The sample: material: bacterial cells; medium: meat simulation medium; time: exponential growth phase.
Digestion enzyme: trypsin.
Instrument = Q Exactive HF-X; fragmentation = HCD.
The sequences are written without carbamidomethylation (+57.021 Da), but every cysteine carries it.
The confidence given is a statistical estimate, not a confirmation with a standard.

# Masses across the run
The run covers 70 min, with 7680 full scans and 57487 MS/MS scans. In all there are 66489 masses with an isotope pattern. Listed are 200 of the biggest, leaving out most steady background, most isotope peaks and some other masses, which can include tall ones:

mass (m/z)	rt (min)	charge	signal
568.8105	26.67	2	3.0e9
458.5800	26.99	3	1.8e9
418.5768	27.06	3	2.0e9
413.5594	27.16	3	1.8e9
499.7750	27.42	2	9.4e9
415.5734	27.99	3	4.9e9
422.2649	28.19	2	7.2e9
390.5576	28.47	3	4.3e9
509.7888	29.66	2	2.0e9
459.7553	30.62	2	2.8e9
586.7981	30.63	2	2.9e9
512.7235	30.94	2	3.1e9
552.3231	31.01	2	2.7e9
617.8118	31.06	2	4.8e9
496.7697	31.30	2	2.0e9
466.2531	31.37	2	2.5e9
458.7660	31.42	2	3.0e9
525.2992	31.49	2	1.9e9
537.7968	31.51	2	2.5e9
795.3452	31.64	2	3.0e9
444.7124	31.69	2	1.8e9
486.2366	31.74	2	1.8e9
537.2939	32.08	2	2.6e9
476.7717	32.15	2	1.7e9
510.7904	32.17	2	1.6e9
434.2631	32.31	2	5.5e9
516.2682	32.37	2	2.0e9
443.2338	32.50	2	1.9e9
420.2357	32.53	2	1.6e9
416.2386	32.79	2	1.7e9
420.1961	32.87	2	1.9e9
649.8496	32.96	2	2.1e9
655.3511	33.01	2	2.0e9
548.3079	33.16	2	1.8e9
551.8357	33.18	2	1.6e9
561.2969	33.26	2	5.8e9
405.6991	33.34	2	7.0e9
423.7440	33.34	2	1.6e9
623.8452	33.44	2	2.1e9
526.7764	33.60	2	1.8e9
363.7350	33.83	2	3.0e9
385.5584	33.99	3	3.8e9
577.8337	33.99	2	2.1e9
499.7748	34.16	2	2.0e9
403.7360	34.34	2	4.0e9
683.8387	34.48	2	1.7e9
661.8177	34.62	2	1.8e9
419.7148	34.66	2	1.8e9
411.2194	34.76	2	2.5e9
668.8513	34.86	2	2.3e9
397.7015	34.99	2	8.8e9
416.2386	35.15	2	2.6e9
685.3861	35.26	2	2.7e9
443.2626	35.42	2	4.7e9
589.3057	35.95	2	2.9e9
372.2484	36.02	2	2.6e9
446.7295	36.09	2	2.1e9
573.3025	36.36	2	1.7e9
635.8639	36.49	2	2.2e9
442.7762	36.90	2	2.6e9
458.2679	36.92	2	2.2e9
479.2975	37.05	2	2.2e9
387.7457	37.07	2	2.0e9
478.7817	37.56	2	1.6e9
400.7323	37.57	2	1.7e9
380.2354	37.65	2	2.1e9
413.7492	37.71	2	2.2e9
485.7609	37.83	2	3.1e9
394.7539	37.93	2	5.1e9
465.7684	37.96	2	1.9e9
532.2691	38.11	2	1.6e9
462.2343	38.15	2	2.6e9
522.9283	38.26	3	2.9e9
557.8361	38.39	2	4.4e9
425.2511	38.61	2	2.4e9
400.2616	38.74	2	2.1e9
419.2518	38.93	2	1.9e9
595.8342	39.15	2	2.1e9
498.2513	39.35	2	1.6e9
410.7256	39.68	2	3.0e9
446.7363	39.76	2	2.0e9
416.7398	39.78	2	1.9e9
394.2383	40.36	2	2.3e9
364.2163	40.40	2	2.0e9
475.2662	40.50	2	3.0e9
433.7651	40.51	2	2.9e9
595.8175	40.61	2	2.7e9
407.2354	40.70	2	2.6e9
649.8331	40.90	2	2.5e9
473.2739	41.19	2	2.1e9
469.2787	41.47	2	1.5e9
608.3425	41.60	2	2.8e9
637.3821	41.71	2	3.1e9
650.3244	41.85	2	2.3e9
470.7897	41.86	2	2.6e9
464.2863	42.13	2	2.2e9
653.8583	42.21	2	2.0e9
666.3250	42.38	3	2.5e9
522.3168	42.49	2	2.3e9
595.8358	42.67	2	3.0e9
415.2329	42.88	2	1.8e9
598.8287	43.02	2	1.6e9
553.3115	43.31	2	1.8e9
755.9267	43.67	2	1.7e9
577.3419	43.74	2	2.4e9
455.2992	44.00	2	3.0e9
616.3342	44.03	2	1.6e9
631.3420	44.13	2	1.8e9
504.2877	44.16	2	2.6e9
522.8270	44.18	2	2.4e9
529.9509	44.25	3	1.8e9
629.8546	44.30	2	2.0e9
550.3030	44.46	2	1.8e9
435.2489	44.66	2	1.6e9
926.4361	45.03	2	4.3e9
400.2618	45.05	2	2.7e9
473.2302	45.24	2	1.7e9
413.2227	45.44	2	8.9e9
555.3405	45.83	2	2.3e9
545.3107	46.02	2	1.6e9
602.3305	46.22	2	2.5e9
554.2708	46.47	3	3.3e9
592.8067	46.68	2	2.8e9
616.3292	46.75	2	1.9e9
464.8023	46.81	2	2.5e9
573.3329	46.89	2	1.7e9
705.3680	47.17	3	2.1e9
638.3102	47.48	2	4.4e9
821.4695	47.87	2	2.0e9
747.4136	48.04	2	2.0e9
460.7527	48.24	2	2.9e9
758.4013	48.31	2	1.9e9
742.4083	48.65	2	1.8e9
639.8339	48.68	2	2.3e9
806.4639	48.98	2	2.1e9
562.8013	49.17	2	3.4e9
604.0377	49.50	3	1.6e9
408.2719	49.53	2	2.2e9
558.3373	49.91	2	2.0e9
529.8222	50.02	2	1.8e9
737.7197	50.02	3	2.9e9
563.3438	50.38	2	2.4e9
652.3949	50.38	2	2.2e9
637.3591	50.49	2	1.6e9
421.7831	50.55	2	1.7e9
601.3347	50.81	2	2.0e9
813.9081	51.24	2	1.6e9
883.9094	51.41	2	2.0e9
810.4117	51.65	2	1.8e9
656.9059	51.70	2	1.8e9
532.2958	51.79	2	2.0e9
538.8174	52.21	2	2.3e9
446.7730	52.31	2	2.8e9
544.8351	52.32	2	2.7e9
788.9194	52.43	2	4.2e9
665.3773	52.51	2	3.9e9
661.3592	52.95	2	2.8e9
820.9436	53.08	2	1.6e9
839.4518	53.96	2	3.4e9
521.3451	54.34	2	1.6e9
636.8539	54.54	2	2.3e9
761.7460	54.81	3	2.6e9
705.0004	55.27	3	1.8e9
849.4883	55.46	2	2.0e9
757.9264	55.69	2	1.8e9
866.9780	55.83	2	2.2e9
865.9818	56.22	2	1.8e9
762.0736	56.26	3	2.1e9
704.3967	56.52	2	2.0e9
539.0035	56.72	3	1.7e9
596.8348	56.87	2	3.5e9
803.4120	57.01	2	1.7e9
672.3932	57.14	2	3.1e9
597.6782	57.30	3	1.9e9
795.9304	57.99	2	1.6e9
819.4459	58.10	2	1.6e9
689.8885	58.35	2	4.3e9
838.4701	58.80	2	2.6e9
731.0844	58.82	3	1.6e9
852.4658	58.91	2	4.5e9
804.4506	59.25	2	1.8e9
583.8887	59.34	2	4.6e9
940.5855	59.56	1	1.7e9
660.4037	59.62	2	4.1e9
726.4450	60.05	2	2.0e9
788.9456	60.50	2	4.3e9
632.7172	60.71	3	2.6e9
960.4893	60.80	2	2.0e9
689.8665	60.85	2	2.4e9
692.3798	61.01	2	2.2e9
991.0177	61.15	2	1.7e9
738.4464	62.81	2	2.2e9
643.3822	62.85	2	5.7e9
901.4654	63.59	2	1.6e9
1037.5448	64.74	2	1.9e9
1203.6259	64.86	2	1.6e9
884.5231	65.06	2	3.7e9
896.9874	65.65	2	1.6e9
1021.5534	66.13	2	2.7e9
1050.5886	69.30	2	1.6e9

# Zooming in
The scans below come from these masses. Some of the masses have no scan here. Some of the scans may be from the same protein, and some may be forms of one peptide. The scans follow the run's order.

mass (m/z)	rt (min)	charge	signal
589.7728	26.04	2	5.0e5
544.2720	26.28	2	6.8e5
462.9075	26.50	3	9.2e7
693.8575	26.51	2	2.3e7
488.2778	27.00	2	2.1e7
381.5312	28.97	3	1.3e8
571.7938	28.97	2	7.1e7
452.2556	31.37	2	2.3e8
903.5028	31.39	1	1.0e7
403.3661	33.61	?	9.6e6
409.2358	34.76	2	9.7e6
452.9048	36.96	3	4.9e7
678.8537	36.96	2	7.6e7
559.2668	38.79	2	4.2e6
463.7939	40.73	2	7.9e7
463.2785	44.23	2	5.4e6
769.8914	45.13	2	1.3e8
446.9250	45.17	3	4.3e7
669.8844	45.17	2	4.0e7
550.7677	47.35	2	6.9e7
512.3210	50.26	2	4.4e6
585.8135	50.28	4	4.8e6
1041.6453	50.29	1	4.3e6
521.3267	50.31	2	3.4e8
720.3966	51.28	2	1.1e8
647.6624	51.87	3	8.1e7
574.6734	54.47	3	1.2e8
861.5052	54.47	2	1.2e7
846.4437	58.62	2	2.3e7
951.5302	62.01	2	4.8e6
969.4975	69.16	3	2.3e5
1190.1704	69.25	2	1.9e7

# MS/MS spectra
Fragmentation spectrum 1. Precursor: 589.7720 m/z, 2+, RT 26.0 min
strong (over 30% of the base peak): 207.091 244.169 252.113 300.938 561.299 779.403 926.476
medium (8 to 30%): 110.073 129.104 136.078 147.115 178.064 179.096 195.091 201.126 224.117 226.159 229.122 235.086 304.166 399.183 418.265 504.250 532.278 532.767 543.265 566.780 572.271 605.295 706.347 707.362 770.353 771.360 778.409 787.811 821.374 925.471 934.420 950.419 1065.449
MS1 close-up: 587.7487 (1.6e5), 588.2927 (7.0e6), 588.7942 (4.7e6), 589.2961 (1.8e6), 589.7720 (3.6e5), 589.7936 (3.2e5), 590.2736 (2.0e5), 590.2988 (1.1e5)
Rank 1: LDEDTTAEER (almost certain)
Source protein: Purine nucleoside phosphorylase DeoD-type (deoD, A0A1D2K8X1)
Interpreted peaks: y2 at 304.17; y4 at 504.25; y5 at 605.30; y6 at 706.35; y7 at 821.37; y8 at 950.42; y9 at 1065.45; b2 at 229.12; a2 at 201.13

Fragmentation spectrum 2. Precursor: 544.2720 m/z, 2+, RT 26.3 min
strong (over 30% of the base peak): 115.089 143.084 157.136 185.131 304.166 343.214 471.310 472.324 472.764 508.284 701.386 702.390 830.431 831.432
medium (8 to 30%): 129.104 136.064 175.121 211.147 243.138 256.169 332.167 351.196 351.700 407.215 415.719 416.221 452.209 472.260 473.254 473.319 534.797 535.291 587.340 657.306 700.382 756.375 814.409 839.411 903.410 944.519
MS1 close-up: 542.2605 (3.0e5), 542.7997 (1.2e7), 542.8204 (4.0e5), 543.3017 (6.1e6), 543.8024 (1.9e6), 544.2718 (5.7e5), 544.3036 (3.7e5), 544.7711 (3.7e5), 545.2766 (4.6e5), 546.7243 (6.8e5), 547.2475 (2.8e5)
Rank 1: AIM[+15.9949]VTHDER (almost certain)
Source protein: ABC transporter ATP-binding protein (BTBSAS_10224, A0A1D2KCC4)
Interpreted peaks: y1 at 175.12; y2 at 304.17; y5 at 657.31; y6 at 756.38; y7 at 903.41; y7^2+ at 452.21; b2 at 185.13; b3 at 332.17; y7-CH4SO at 839.41; a2 at 157.14

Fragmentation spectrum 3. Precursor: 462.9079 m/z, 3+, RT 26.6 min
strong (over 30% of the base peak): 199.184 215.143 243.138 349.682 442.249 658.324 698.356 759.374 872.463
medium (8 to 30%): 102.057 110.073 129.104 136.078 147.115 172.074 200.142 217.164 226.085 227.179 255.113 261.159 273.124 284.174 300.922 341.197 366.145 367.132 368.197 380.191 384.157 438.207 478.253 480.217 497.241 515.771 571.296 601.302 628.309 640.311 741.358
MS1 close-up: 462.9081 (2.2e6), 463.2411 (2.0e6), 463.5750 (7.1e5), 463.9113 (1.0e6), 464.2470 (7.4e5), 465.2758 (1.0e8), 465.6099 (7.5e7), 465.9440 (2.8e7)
Rank 1: IENGTITSETGHK (almost certain)
Source protein: ABC transporter ATP-binding protein (BTBSAS_10224, A0A1D2KCC4)
Interpreted peaks: y1 at 147.12; y2 at 284.17; y3 at 341.20; y4 at 442.25; y5 at 571.30; y6 at 658.32; y7 at 759.37; y7^2+ at 380.19; y8 at 872.46; y10^2+ at 515.77; b2 at 243.14; y1-H2O at 129.10; y6-H2O at 640.31; y7-H2O at 741.36; y9-H2O^2+ at 478.25; y12-H2O^2+ at 628.31; b5-H2O at 497.24; a2 at 215.14; internal-NG at 172.07; internal-NGT-H2O at 255.11; internal-NGT at 273.12; E immonium at 102.06; H immonium at 110.07

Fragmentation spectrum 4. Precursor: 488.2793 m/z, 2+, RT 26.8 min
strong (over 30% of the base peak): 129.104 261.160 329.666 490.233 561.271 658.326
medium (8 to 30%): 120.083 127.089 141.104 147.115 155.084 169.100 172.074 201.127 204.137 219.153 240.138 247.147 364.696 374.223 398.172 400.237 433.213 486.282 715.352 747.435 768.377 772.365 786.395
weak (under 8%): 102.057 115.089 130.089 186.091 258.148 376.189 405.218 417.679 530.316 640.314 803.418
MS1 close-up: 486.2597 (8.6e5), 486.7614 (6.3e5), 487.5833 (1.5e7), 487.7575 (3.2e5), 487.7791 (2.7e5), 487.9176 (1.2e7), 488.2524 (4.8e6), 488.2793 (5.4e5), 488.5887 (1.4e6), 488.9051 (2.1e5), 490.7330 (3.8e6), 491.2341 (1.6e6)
Rank 1: no reliable match

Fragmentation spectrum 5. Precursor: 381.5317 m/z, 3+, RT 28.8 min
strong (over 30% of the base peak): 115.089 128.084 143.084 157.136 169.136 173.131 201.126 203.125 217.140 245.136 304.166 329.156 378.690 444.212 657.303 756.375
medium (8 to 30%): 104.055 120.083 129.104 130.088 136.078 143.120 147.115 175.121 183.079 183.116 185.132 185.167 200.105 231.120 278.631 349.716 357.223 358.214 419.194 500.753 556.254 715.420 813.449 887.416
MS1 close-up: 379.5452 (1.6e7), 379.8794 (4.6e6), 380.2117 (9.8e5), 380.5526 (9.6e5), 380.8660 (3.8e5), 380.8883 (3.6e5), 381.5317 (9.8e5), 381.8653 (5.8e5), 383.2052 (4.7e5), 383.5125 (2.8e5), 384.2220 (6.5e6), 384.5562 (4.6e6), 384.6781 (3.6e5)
Relative to scan 2, this peptide measures about 55.04 Da heavier. The peaks in common include that scan's y1, y2, y5 and y6.
Rank 1: AAIMVTHDER (almost certain)
Source protein: ABC transporter ATP-binding protein (BTBSAS_10224, A0A1D2KCC4)
Interpreted peaks: y1 at 175.12; y2 at 304.17; y3 at 419.19; y4 at 556.25; y4^2+ at 278.63; y5 at 657.30; y5^2+ at 329.16; y6 at 756.38; y6^2+ at 378.69; y7 at 887.42; y7^2+ at 444.21; y8^2+ at 500.75; b2 at 143.08; a2 at 115.09; internal-AI-CO at 157.14; internal-VT-CO at 173.13; internal-VT-H2O at 183.12; internal-AI at 185.13; internal-VT at 201.13; internal-MV-CO at 203.13; internal-IM-CO at 217.14; internal-MV at 231.12; internal-IM at 245.14; M immonium at 104.06

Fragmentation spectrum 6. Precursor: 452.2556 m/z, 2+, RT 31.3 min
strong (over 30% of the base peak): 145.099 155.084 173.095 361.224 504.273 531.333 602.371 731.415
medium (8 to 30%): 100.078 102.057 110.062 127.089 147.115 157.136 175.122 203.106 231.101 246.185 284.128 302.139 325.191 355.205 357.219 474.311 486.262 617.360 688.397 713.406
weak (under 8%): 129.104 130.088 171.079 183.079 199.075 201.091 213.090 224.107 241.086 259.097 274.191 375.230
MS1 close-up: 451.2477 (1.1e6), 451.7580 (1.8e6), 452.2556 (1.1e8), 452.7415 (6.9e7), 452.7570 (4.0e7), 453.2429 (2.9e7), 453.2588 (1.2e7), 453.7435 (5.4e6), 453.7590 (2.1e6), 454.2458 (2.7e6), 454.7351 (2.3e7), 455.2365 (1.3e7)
Rank 1: ATEAGLSVR (almost certain)
Source protein: Purine nucleoside phosphorylase DeoD-type (deoD, A0A1D2K8X1)
Interpreted peaks: y1 at 175.12; y2 at 274.19; y3 at 361.22; y4 at 474.31; y5 at 531.33; y6 at 602.37; y7 at 731.42; b2 at 173.10; b3 at 302.14; y7-H2O at 713.41; b2-H2O at 155.08; b3-H2O at 284.13; a2 at 145.10; internal-EA-H2O at 183.08; internal-EA at 201.09; internal-TE-CO at 203.11; internal-TE-H2O at 213.09; internal-TE at 231.10; internal-GLSV at 357.22; E immonium at 102.06
Probable co-eluting peptide: ESAIEEVK/2 at m/z 452.74, with y1 at 147.12; y2 at 246.19; y3 at 375.23; y4 at 504.27; y5 at 617.36; y6 at 688.40

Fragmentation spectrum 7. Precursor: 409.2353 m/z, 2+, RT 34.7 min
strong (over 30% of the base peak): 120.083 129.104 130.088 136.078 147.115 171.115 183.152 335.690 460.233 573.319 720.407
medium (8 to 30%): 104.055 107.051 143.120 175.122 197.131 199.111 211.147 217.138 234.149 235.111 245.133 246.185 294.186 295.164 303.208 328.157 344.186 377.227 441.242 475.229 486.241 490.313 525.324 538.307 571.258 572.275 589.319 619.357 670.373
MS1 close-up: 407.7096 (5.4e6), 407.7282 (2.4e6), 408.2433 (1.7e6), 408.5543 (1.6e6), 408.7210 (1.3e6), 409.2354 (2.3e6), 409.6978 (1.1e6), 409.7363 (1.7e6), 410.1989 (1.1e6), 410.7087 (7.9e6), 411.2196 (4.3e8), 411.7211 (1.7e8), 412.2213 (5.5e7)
Rank 1: PTELMVK (almost certain)
Source protein: Putative transaldolase (BTBSAS_120033, A0A2X0QHE5)
Interpreted peaks: y1 at 147.12; y2 at 246.19; y3 at 377.23; y4 at 490.31; y5 at 619.36; y6 at 720.41; b2 at 199.11; b3 at 328.16; b4 at 441.24; y1-H2O at 129.10; y1-NH3 at 130.09; a2 at 171.12; internal-TEL at 344.19; internal-TELM at 475.23; M immonium at 104.06

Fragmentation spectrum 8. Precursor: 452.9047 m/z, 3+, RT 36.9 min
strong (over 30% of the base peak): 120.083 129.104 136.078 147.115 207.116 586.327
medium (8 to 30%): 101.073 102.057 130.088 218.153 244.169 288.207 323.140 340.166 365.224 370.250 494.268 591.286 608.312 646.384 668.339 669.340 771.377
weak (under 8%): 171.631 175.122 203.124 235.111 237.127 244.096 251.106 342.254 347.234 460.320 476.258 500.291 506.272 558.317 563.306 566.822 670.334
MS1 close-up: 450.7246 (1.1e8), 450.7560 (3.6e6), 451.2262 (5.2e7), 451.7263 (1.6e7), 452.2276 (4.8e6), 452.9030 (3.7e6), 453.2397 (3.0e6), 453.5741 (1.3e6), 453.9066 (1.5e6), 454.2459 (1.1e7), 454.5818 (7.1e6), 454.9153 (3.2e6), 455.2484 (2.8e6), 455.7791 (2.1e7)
Rank 1: KAGITDYNEFAK (almost certain)
Source protein: Putative transaldolase (BTBSAS_120033, A0A2X0QHE5)
Interpreted peaks: y1 at 147.12; y2 at 218.15; y3 at 365.22; y4 at 494.27; y5 at 608.31; y6 at 771.38; b4 at 370.25; b6 at 586.33; y1-H2O at 129.10; y1-NH3 at 130.09; y4-H2O at 476.26; y5-NH3 at 591.29; a4 at 342.25; internal-NE at 244.10; E immonium at 102.06; F immonium at 120.08; Y immonium at 136.08

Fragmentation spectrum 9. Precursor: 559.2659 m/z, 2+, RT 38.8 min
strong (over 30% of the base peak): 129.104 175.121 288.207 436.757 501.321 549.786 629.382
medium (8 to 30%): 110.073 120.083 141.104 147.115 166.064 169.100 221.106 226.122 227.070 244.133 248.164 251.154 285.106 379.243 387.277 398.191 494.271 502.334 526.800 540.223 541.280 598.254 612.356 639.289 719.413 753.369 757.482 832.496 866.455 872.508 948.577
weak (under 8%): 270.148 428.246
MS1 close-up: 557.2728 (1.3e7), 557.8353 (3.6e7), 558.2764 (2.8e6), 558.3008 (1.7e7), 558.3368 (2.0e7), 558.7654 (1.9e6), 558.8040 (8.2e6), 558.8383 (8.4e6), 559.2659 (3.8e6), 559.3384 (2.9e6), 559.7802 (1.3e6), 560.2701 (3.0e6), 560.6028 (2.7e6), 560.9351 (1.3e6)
Rank 1: QTTFVDM[+15.9949]MK via the M+1 peak (less likely); QTTFVDMM[+15.9949]K via the M+1 peak (less likely)
The peaks do not settle the modification site.
Source protein: Purine nucleoside phosphorylase DeoD-type (deoD, A0A1D2K8X1), if the peptide is right
Interpreted peaks (best match): y1 at 147.12; y4 at 540.22; y5 at 639.29; F immonium at 120.08

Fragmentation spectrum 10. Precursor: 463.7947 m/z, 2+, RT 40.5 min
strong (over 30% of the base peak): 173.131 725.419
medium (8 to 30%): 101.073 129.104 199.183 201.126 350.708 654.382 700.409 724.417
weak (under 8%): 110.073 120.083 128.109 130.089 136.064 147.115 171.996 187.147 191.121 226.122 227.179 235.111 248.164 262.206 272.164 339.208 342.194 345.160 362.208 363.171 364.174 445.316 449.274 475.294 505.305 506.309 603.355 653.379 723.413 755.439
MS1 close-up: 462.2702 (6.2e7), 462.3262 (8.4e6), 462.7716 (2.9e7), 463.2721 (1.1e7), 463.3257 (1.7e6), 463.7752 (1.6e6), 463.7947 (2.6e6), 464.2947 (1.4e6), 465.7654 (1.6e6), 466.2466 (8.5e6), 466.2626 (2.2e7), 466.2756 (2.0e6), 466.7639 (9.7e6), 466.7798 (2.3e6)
Rank 1: LIPQLAGSK (almost certain)
Source protein: ABC transporter ATP-binding protein (BTBSAS_10224, A0A1D2KCC4)
Interpreted peaks: y1 at 147.12; y4 at 362.21; y5 at 475.29; y6 at 603.36; y7 at 700.41; y7^2+ at 350.71; b2 at 227.18; y1-H2O at 129.10; y1-NH3 at 130.09; y7-NH3^2+ at 342.19; a2 at 199.18; internal-IPQ at 339.21; Q immonium at 101.07

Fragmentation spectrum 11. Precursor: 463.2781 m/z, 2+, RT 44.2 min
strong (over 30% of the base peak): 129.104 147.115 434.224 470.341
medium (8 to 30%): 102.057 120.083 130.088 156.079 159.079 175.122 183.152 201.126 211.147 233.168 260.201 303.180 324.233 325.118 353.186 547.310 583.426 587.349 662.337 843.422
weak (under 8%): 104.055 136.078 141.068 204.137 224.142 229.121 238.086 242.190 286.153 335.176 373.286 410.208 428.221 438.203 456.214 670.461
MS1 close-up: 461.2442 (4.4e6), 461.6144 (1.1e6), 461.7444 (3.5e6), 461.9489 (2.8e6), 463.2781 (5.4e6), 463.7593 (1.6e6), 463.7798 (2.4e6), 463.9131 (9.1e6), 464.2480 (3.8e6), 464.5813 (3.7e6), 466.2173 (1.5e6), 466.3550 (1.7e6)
Rank 1: GES[-18.0106]SIPLIK (about even); GE[-18.0106]SSIPLIK (about even)
The peaks do not settle the modification site.
Source protein: Putative transaldolase (BTBSAS_120033, A0A2X0QHE5)
Interpreted peaks (best match): y1 at 147.12; y2 at 260.20; y3 at 373.29; y4 at 470.34; y5 at 583.43; y6 at 670.46; b5 at 456.21; y1-H2O at 129.10; y1-NH3 at 130.09; y2-H2O at 242.19; b3-H2O at 238.09; b4-H2O at 325.12; b5-H2O at 438.20; a2 at 159.08; a5 at 428.22; internal-IP-CO at 183.15; internal-SI at 201.13; internal-IP at 211.15; internal-IPL at 324.23; E immonium at 102.06

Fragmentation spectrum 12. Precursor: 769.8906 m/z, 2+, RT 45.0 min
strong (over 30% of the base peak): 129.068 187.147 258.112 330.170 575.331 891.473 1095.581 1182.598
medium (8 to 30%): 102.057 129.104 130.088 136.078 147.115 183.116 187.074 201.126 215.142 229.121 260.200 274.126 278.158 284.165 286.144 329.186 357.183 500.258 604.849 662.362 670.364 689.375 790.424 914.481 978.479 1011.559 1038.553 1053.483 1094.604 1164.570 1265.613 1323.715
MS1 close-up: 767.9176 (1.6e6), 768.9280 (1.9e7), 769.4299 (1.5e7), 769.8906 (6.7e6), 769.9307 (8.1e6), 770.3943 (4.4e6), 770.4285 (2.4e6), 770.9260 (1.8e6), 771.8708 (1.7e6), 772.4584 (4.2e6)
Rank 1: AGEVSGFTTNPSLMK (almost certain)
Source protein: Putative transaldolase (BTBSAS_120033, A0A2X0QHE5)
Interpreted peaks: y1 at 147.12; y2 at 278.16; y5 at 575.33; y6 at 689.38; y7 at 790.42; y8 at 891.47; y9 at 1038.55; y11 at 1182.60; b2 at 129.07; b3 at 258.11; b4 at 357.18; y1-H2O at 129.10; y1-NH3 at 130.09; a4 at 329.19; internal-SL-H2O at 183.12; internal-GE at 187.07; internal-SL at 201.13; internal-EV at 229.12; internal-GEV at 286.14; E immonium at 102.06

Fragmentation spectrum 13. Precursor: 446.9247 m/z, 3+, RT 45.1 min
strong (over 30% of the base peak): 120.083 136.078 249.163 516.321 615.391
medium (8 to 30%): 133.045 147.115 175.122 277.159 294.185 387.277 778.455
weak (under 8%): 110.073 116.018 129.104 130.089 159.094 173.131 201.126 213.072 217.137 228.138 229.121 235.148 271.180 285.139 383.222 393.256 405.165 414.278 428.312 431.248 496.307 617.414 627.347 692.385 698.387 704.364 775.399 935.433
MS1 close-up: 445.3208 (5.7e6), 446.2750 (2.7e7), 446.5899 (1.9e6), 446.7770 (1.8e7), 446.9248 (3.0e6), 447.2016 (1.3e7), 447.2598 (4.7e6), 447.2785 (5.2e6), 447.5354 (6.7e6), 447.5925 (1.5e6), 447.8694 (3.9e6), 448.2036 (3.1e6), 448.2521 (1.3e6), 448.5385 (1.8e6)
Rank 1: KIATFGDNVFVK (highly likely)
Source protein: Putative transaldolase (BTBSAS_120033, A0A2X0QHE5)
Interpreted peaks: y1 at 147.12; y3 at 393.26; b4 at 414.28; y1-NH3 at 130.09; y6-NH3 at 704.36; F immonium at 120.08

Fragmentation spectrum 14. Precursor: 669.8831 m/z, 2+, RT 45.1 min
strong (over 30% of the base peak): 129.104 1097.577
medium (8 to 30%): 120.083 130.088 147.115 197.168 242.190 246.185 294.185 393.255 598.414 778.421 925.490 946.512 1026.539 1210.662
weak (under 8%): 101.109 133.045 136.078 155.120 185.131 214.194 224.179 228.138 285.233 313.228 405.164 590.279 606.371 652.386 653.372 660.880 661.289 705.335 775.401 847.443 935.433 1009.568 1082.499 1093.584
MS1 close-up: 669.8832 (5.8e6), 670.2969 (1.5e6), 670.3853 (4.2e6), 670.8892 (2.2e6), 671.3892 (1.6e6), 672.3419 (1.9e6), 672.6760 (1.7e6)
Rank 1: KIATFGDNVFVK (almost certain)
Source protein: Putative transaldolase (BTBSAS_120033, A0A2X0QHE5)
Interpreted peaks: y1 at 147.12; y2 at 246.19; y3 at 393.26; y5 at 606.37; y7 at 778.42; y8 at 925.49; y9 at 1026.54; y10 at 1097.58; y11 at 1210.66; b2 at 242.19; b3 at 313.23; b8 at 847.44; b9 at 946.51; b10 at 1093.58; y1-H2O at 129.10; y1-NH3 at 130.09; b2-H2O at 224.18; a1 at 101.11; a2 at 214.19; a3 at 285.23; parent-H2O^2+ at 660.88; internal-IA at 185.13; F immonium at 120.08

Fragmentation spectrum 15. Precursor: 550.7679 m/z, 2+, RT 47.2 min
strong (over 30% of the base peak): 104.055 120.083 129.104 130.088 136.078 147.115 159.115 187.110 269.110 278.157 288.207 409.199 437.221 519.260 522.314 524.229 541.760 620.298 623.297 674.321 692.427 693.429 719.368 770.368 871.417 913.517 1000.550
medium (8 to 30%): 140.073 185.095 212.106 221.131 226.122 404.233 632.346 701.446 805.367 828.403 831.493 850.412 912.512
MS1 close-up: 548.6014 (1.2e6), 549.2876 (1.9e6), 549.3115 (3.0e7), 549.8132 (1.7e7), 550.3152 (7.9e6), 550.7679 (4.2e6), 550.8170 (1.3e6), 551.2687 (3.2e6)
Rank 1: QTTFVDMMK (almost certain)
Source protein: Purine nucleoside phosphorylase DeoD-type (deoD, A0A1D2K8X1)
Interpreted peaks: y1 at 147.12; y2 at 278.16; y3 at 409.20; y4 at 524.23; y5 at 623.30; y6 at 770.37; y7 at 871.42; y1-H2O at 129.10; y1-NH3 at 130.09; b2-H2O at 212.11; b6-H2O at 674.32; b7-H2O at 805.37; parent-H2O^2+ at 541.76; M immonium at 104.06; F immonium at 120.08

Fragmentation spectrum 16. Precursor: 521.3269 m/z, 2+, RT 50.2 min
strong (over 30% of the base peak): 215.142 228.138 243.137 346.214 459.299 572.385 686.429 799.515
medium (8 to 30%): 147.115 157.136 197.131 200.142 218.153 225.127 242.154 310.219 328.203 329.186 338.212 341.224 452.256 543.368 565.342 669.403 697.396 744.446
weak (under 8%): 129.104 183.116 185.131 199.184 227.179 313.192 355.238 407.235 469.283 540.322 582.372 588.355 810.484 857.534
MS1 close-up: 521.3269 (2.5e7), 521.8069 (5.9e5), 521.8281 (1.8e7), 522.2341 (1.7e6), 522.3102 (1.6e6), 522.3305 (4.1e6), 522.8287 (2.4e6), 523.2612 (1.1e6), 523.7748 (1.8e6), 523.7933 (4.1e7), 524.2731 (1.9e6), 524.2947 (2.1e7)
Rank 1: ELINIIQAK (almost certain)
Source protein: Putative transaldolase (BTBSAS_120033, A0A2X0QHE5)
Interpreted peaks: y1 at 147.12; y2 at 218.15; y3 at 346.21; y4 at 459.30; y5 at 572.39; y6 at 686.43; y7 at 799.52; b2 at 243.14; y1-H2O at 129.10; y2-H2O at 200.14; y3-H2O at 328.20; y3-NH3 at 329.19; y6-NH3 at 669.40; b2-H2O at 225.13; b3-H2O at 338.21; b4-H2O at 452.26; b5-H2O at 565.34; a2 at 215.14; internal-LI-CO at 199.18; internal-LI at 227.18; internal-IN at 228.14; internal-IQ at 242.15; internal-IQA at 313.19; internal-LIN at 341.22; internal-IIQ at 355.24; internal-NIIQ at 469.28

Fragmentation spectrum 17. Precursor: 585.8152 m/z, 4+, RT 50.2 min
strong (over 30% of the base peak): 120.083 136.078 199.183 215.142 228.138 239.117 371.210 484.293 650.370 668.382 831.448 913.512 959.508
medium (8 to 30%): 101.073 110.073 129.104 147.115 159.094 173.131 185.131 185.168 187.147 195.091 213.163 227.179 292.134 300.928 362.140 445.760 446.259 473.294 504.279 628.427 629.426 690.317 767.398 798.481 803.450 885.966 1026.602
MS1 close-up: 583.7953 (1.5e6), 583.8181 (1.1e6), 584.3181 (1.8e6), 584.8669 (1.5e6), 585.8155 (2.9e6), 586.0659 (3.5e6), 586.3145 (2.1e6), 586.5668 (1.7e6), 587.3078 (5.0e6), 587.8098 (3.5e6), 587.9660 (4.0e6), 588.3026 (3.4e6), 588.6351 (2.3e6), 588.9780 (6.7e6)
Rank 1: unidentified

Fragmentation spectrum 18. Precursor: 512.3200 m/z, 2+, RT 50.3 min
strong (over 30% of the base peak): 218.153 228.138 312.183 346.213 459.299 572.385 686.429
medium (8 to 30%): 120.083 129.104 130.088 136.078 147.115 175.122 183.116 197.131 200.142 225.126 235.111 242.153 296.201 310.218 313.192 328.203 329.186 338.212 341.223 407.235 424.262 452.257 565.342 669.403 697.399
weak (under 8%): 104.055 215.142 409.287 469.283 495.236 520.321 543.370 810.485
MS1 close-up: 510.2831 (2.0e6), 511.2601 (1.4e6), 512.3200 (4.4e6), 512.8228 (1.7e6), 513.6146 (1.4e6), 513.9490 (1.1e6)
Relative to scan 16, the neutral mass is about 18.01 Da lighter. Recurring here: that scan's y1, y2, y3, y4, y5 and y6. Moved by the same mass: that scan's b2 to 225.13.
Rank 1: [-18.0106]-ELINIIQAK (more likely than not)
Source protein: Putative transaldolase (BTBSAS_120033, A0A2X0QHE5), if the peptide is right
Interpreted peaks: y1 at 147.12; y2 at 218.15; y3 at 346.21; y4 at 459.30; y5 at 572.39; y6 at 686.43; b2 at 225.13; b3 at 338.21; b4 at 452.26; b5 at 565.34; y1-H2O at 129.10; y1-NH3 at 130.09; y2-H2O at 200.14; y3-H2O at 328.20; y3-NH3 at 329.19; y6-NH3 at 669.40; a2 at 197.13; a3 at 310.22; a4 at 424.26; internal-IN at 228.14; internal-IQ at 242.15; internal-IQA at 313.19; internal-LIN at 341.22; internal-NIIQ at 469.28

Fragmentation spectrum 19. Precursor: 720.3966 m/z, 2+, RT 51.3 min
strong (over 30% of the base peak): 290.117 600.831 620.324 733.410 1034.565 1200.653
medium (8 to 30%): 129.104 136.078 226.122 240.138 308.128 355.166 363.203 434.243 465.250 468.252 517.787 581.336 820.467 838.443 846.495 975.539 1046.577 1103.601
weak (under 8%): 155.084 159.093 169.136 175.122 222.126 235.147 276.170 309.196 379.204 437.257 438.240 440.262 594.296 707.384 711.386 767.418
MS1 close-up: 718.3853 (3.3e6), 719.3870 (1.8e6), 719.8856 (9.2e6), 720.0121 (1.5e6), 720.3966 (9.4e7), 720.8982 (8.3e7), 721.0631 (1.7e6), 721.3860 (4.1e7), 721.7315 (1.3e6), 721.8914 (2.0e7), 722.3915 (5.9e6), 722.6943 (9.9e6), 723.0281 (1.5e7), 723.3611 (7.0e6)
Rank 1: [-17.0265]-QKPGAELLWASTR (almost certain)
Source protein: Putative transaldolase (BTBSAS_120033, A0A2X0QHE5)
Interpreted peaks: y1 at 175.12; y2 at 276.17; y3 at 363.20; y4 at 434.24; y5 at 620.32; y6 at 733.41; y7 at 846.50; y8 at 975.54; y9 at 1046.58; y10 at 1103.60; y11 at 1200.65; y11^2+ at 600.83; b2 at 240.14; b5 at 465.25; b6 at 594.30; b7 at 707.38; b8 at 820.47; b2-H2O at 222.13; a3 at 309.20; a5 at 437.26; parent-H2O^2+ at 711.39; internal-PG at 155.08; internal-PGA at 226.12; internal-PGAE at 355.17; internal-PGAEL at 468.25; internal-PGAELL at 581.34; W immonium at 159.09
Probable co-eluting peptide: GSYVPVADTISGFK/2 at m/z 720.88, with b3 at 308.13; y4 at 438.24; y8 at 838.44; y10 at 1034.57

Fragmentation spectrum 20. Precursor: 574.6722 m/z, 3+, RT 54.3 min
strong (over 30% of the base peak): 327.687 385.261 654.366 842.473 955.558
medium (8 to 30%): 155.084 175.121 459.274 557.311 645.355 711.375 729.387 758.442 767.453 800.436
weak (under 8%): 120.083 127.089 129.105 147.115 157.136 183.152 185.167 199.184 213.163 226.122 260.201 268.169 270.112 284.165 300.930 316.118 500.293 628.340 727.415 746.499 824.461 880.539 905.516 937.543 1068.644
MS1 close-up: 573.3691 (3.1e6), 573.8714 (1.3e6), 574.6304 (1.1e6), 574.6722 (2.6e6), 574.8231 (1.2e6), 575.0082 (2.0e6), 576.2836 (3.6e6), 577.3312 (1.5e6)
Rank 1: KGEIAETILLPGDPLR (almost certain)
Source protein: Purine nucleoside phosphorylase DeoD-type (deoD, A0A1D2K8X1)
Interpreted peaks: y1 at 175.12; y3 at 385.26; y4 at 500.29; y5 at 557.31; y6 at 654.37; y6^2+ at 327.69; y7 at 767.45; y8 at 880.54; b6 at 628.34; b7 at 729.39; b8 at 842.47; b9 at 955.56; b10 at 1068.64; b7-H2O at 711.38; b8-H2O at 824.46; b9-H2O at 937.54; internal-PG-CO at 127.09; internal-PG at 155.08; internal-LPG at 268.17; internal-PGD at 270.11

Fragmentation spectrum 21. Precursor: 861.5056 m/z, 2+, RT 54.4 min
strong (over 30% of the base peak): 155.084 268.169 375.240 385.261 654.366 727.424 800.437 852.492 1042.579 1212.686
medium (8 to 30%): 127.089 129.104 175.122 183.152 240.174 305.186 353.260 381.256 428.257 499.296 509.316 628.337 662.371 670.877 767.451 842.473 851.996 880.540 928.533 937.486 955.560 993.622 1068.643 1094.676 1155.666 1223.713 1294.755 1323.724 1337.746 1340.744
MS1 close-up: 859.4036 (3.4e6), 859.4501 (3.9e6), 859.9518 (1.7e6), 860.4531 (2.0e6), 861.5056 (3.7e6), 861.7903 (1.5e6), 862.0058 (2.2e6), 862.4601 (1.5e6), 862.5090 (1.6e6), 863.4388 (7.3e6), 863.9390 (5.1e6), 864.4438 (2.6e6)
Same neutral mass as scan 20, at another charge and at about the same time. The peaks in common include scan 20's b8, b9, b10, y1, y3, y6, y7 and y8.
Rank 1: KGEIAETILLPGDPLR (almost certain)
Source protein: Purine nucleoside phosphorylase DeoD-type (deoD, A0A1D2K8X1)
Interpreted peaks: y1 at 175.12; y3 at 385.26; y6 at 654.37; y7 at 767.45; y8 at 880.54; y9 at 993.62; y10 at 1094.68; y11 at 1223.71; y12 at 1294.76; b4 at 428.26; b5 at 499.30; b6 at 628.34; b8 at 842.47; b9 at 955.56; b10 at 1068.64; b13 at 1337.75; parent-H2O^2+ at 852.49; internal-LPG at 268.17; internal-LLPG at 381.26

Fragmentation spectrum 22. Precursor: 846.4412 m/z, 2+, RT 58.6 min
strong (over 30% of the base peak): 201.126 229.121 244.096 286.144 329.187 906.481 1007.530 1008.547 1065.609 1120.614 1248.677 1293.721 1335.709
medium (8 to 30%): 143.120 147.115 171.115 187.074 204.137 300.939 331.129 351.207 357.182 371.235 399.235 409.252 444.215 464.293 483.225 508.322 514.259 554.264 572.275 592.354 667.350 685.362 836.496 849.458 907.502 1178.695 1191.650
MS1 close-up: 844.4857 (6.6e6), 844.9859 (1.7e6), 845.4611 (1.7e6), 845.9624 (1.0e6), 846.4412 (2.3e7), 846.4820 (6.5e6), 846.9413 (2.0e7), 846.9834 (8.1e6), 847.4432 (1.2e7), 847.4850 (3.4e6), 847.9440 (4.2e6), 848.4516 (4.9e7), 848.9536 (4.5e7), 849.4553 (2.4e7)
Rank 1: DAGLSGALTGGAEQLFGK (highly likely)
Source protein: Protein-export membrane protein SecG (secG, A0A1D2JW73)
Interpreted peaks: y1 at 147.12; y2 at 204.14; y3 at 351.21; y4 at 464.29; y5 at 592.35; y8 at 849.46; y9 at 906.48; y10 at 1007.53; y11 at 1120.61; y12 at 1191.65; y13 at 1248.68; y14 at 1335.71; b2 at 187.07; b3 at 244.10; b4 at 357.18; b5 at 444.22; b7 at 572.28; b8 at 685.36; b6-H2O at 483.23; b7-H2O at 554.26; b8-H2O at 667.35; a4 at 329.19; internal-GL-CO at 143.12; internal-GL at 171.12; internal-LS at 201.13

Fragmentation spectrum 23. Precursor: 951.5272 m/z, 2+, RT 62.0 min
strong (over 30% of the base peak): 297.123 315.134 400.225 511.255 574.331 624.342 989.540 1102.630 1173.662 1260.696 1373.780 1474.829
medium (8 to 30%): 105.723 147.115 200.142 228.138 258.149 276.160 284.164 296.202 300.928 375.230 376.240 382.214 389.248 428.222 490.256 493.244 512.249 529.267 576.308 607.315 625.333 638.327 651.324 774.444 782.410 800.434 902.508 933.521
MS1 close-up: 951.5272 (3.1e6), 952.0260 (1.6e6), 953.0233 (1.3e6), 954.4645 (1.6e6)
Rank 1: EANITLSAISQSINALEK (almost certain)
Source protein: LysR family transcriptional regulator (BTBSAS_10005, A0A1D2KS96)
Interpreted peaks: y1 at 147.12; y2 at 276.16; y3 at 389.25; y5 at 574.33; y7 at 774.44; y8 at 902.51; y9 at 989.54; y10 at 1102.63; y11 at 1173.66; y12 at 1260.70; y13 at 1373.78; y14 at 1474.83; b3 at 315.13; b4 at 428.22; b5 at 529.27; b8 at 800.43; y2-H2O at 258.15; b3-H2O at 297.12; b5-H2O at 511.26; b6-H2O at 624.34; b6-NH3 at 625.33; b8-H2O at 782.41; a4 at 400.23; internal-NI-CO at 200.14; internal-NI at 228.14

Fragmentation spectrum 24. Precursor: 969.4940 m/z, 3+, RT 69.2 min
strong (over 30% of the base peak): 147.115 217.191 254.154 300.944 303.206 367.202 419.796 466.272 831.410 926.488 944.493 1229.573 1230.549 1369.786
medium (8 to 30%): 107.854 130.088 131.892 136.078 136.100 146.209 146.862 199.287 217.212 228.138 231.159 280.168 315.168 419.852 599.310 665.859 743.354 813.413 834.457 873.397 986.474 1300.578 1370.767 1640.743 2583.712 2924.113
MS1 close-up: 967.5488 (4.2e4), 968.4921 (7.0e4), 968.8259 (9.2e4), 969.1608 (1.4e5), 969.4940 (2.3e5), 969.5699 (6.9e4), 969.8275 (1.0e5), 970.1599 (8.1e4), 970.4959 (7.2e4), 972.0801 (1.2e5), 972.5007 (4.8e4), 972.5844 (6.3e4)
Rank 1: ISVQGTGMGIPSISIYANELM[+15.9949]MEYGVK via the M+2 peak (about even); ISVQGTGMGIPSISIYANELMM[+15.9949]EYGVK via the M+2 peak (about even)
The peaks do not settle the modification site.
Source protein: Purine nucleoside phosphorylase DeoD-type (deoD, A0A1D2K8X1)
Interpreted peaks (best match): y1 at 147.12; y3 at 303.21; y4 at 466.27; y7 at 873.40; y8 at 986.47; y10 at 1229.57; b9 at 831.41; b10 at 944.49; y1-NH3 at 130.09; b9-H2O at 813.41; b10-H2O at 926.49; internal-SVQ at 315.17; Y immonium at 136.08

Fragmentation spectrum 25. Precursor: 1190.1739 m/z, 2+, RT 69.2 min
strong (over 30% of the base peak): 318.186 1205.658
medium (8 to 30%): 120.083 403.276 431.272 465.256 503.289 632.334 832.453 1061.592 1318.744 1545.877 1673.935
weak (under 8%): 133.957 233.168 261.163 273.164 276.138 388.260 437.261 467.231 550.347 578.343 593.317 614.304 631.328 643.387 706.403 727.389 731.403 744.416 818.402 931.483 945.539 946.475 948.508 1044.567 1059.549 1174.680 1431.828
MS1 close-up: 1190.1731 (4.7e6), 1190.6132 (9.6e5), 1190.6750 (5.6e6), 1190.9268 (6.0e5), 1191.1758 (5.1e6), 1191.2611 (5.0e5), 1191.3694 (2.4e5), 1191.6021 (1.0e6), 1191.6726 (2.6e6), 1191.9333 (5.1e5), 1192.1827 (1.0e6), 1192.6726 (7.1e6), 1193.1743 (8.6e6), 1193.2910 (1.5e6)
Rank 1: IGFIFQGANLIPYLTVEDQLK (almost certain)
Source protein: ABC transporter ATP-binding protein (BTBSAS_10224, A0A1D2KCC4)
Interpreted peaks: y3 at 388.26; y4 at 503.29; y5 at 632.33; y6 at 731.40; y7 at 832.45; y8 at 945.54; y10 at 1205.66; y11 at 1318.74; y12 at 1431.83; y13 at 1545.88; y15 at 1673.94; b3 at 318.19; b4 at 431.27; b5 at 578.34; b6 at 706.40; b9 at 948.51; b10 at 1061.59; b11 at 1174.68; b9-NH3 at 931.48; b10-NH3 at 1044.57; a4 at 403.28; a5 at 550.35; internal-FI-CO at 233.17; internal-FI at 261.16; internal-FQ at 276.14; internal-GFIF at 465.26; F immonium at 120.08

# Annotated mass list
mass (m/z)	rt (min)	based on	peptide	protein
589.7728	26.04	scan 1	LDEDTTAEER	deoD
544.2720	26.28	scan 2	AIM[+15.9949]VTHDER	ABC transporter ATP-binding protein (A0A1D2KCC4)
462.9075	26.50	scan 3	IENGTITSETGHK	ABC transporter ATP-binding protein (A0A1D2KCC4)
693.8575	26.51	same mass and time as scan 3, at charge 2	IENGTITSETGHK	ABC transporter ATP-binding protein (A0A1D2KCC4)
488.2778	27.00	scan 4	unlabelled	-
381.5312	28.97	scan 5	AAIMVTHDER	ABC transporter ATP-binding protein (A0A1D2KCC4)
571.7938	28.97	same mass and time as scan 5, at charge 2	AAIMVTHDER	ABC transporter ATP-binding protein (A0A1D2KCC4)
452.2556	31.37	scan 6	ATEAGLSVR	deoD
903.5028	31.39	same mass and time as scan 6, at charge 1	ATEAGLSVR	deoD
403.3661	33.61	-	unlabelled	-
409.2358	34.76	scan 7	PTELMVK	Putative transaldolase (A0A2X0QHE5)
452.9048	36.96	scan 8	KAGITDYNEFAK	Putative transaldolase (A0A2X0QHE5)
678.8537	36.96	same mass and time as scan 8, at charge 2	KAGITDYNEFAK	Putative transaldolase (A0A2X0QHE5)
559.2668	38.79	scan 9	QTTFVDM[+15.9949]MK via the M+1 peak (only a guess)	deoD, if the peptide is right
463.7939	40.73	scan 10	LIPQLAGSK	ABC transporter ATP-binding protein (A0A1D2KCC4)
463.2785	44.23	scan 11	GES[-18.0106]SIPLIK (site uncertain)	Putative transaldolase (A0A2X0QHE5)
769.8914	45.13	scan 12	AGEVSGFTTNPSLMK	Putative transaldolase (A0A2X0QHE5)
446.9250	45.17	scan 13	KIATFGDNVFVK	Putative transaldolase (A0A2X0QHE5)
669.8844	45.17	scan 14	KIATFGDNVFVK	Putative transaldolase (A0A2X0QHE5)
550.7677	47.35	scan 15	QTTFVDMMK	deoD
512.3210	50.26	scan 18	[-18.0106]-ELINIIQAK (uncertain)	Putative transaldolase (A0A2X0QHE5), if the peptide is right
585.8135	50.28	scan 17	unlabelled	-
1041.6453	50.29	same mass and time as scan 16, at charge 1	ELINIIQAK	Putative transaldolase (A0A2X0QHE5)
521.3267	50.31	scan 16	ELINIIQAK	Putative transaldolase (A0A2X0QHE5)
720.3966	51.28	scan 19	[-17.0265]-QKPGAELLWASTR	Putative transaldolase (A0A2X0QHE5)
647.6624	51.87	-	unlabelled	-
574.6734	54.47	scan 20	KGEIAETILLPGDPLR	deoD
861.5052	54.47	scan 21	KGEIAETILLPGDPLR	deoD
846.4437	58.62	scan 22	DAGLSGALTGGAEQLFGK	secG
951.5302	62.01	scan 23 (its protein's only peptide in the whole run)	EANITLSAISQSINALEK	LysR family transcriptional regulator (A0A1D2KS96) (rests on one peptide)
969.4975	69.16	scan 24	ISVQGTGMGIPSISIYANELM[+15.9949]MEYGVK via the M+2 peak (site uncertain)	deoD
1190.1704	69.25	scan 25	IGFIFQGANLIPYLTVEDQLK	ABC transporter ATP-binding protein (A0A1D2KCC4)

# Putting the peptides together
- Scans 1, 6, 15, 20, 21 and 24: 5 peptides of Purine nucleoside phosphorylase DeoD-type (deoD, A0A1D2K8X1). These scans cover residues 9-24, 57-83, 142-150 and 208-226 of its 235 residues. Scan 9 may belong here too.
- Scans 2, 3, 5, 10 and 25: 5 peptides of ABC transporter ATP-binding protein (BTBSAS_10224, A0A1D2KCC4). These scans cover residues 88-117, 194-203 and 214-226 of its 230 residues.
- Scans 7, 8, 11, 12, 13, 14, 16 and 19: 7 peptides of Putative transaldolase (BTBSAS_120033, A0A2X0QHE5). These scans cover residues 23-49, 78-89, 97-105, 154-160 and 167-188 of its 235 residues. Scan 18 may belong here too.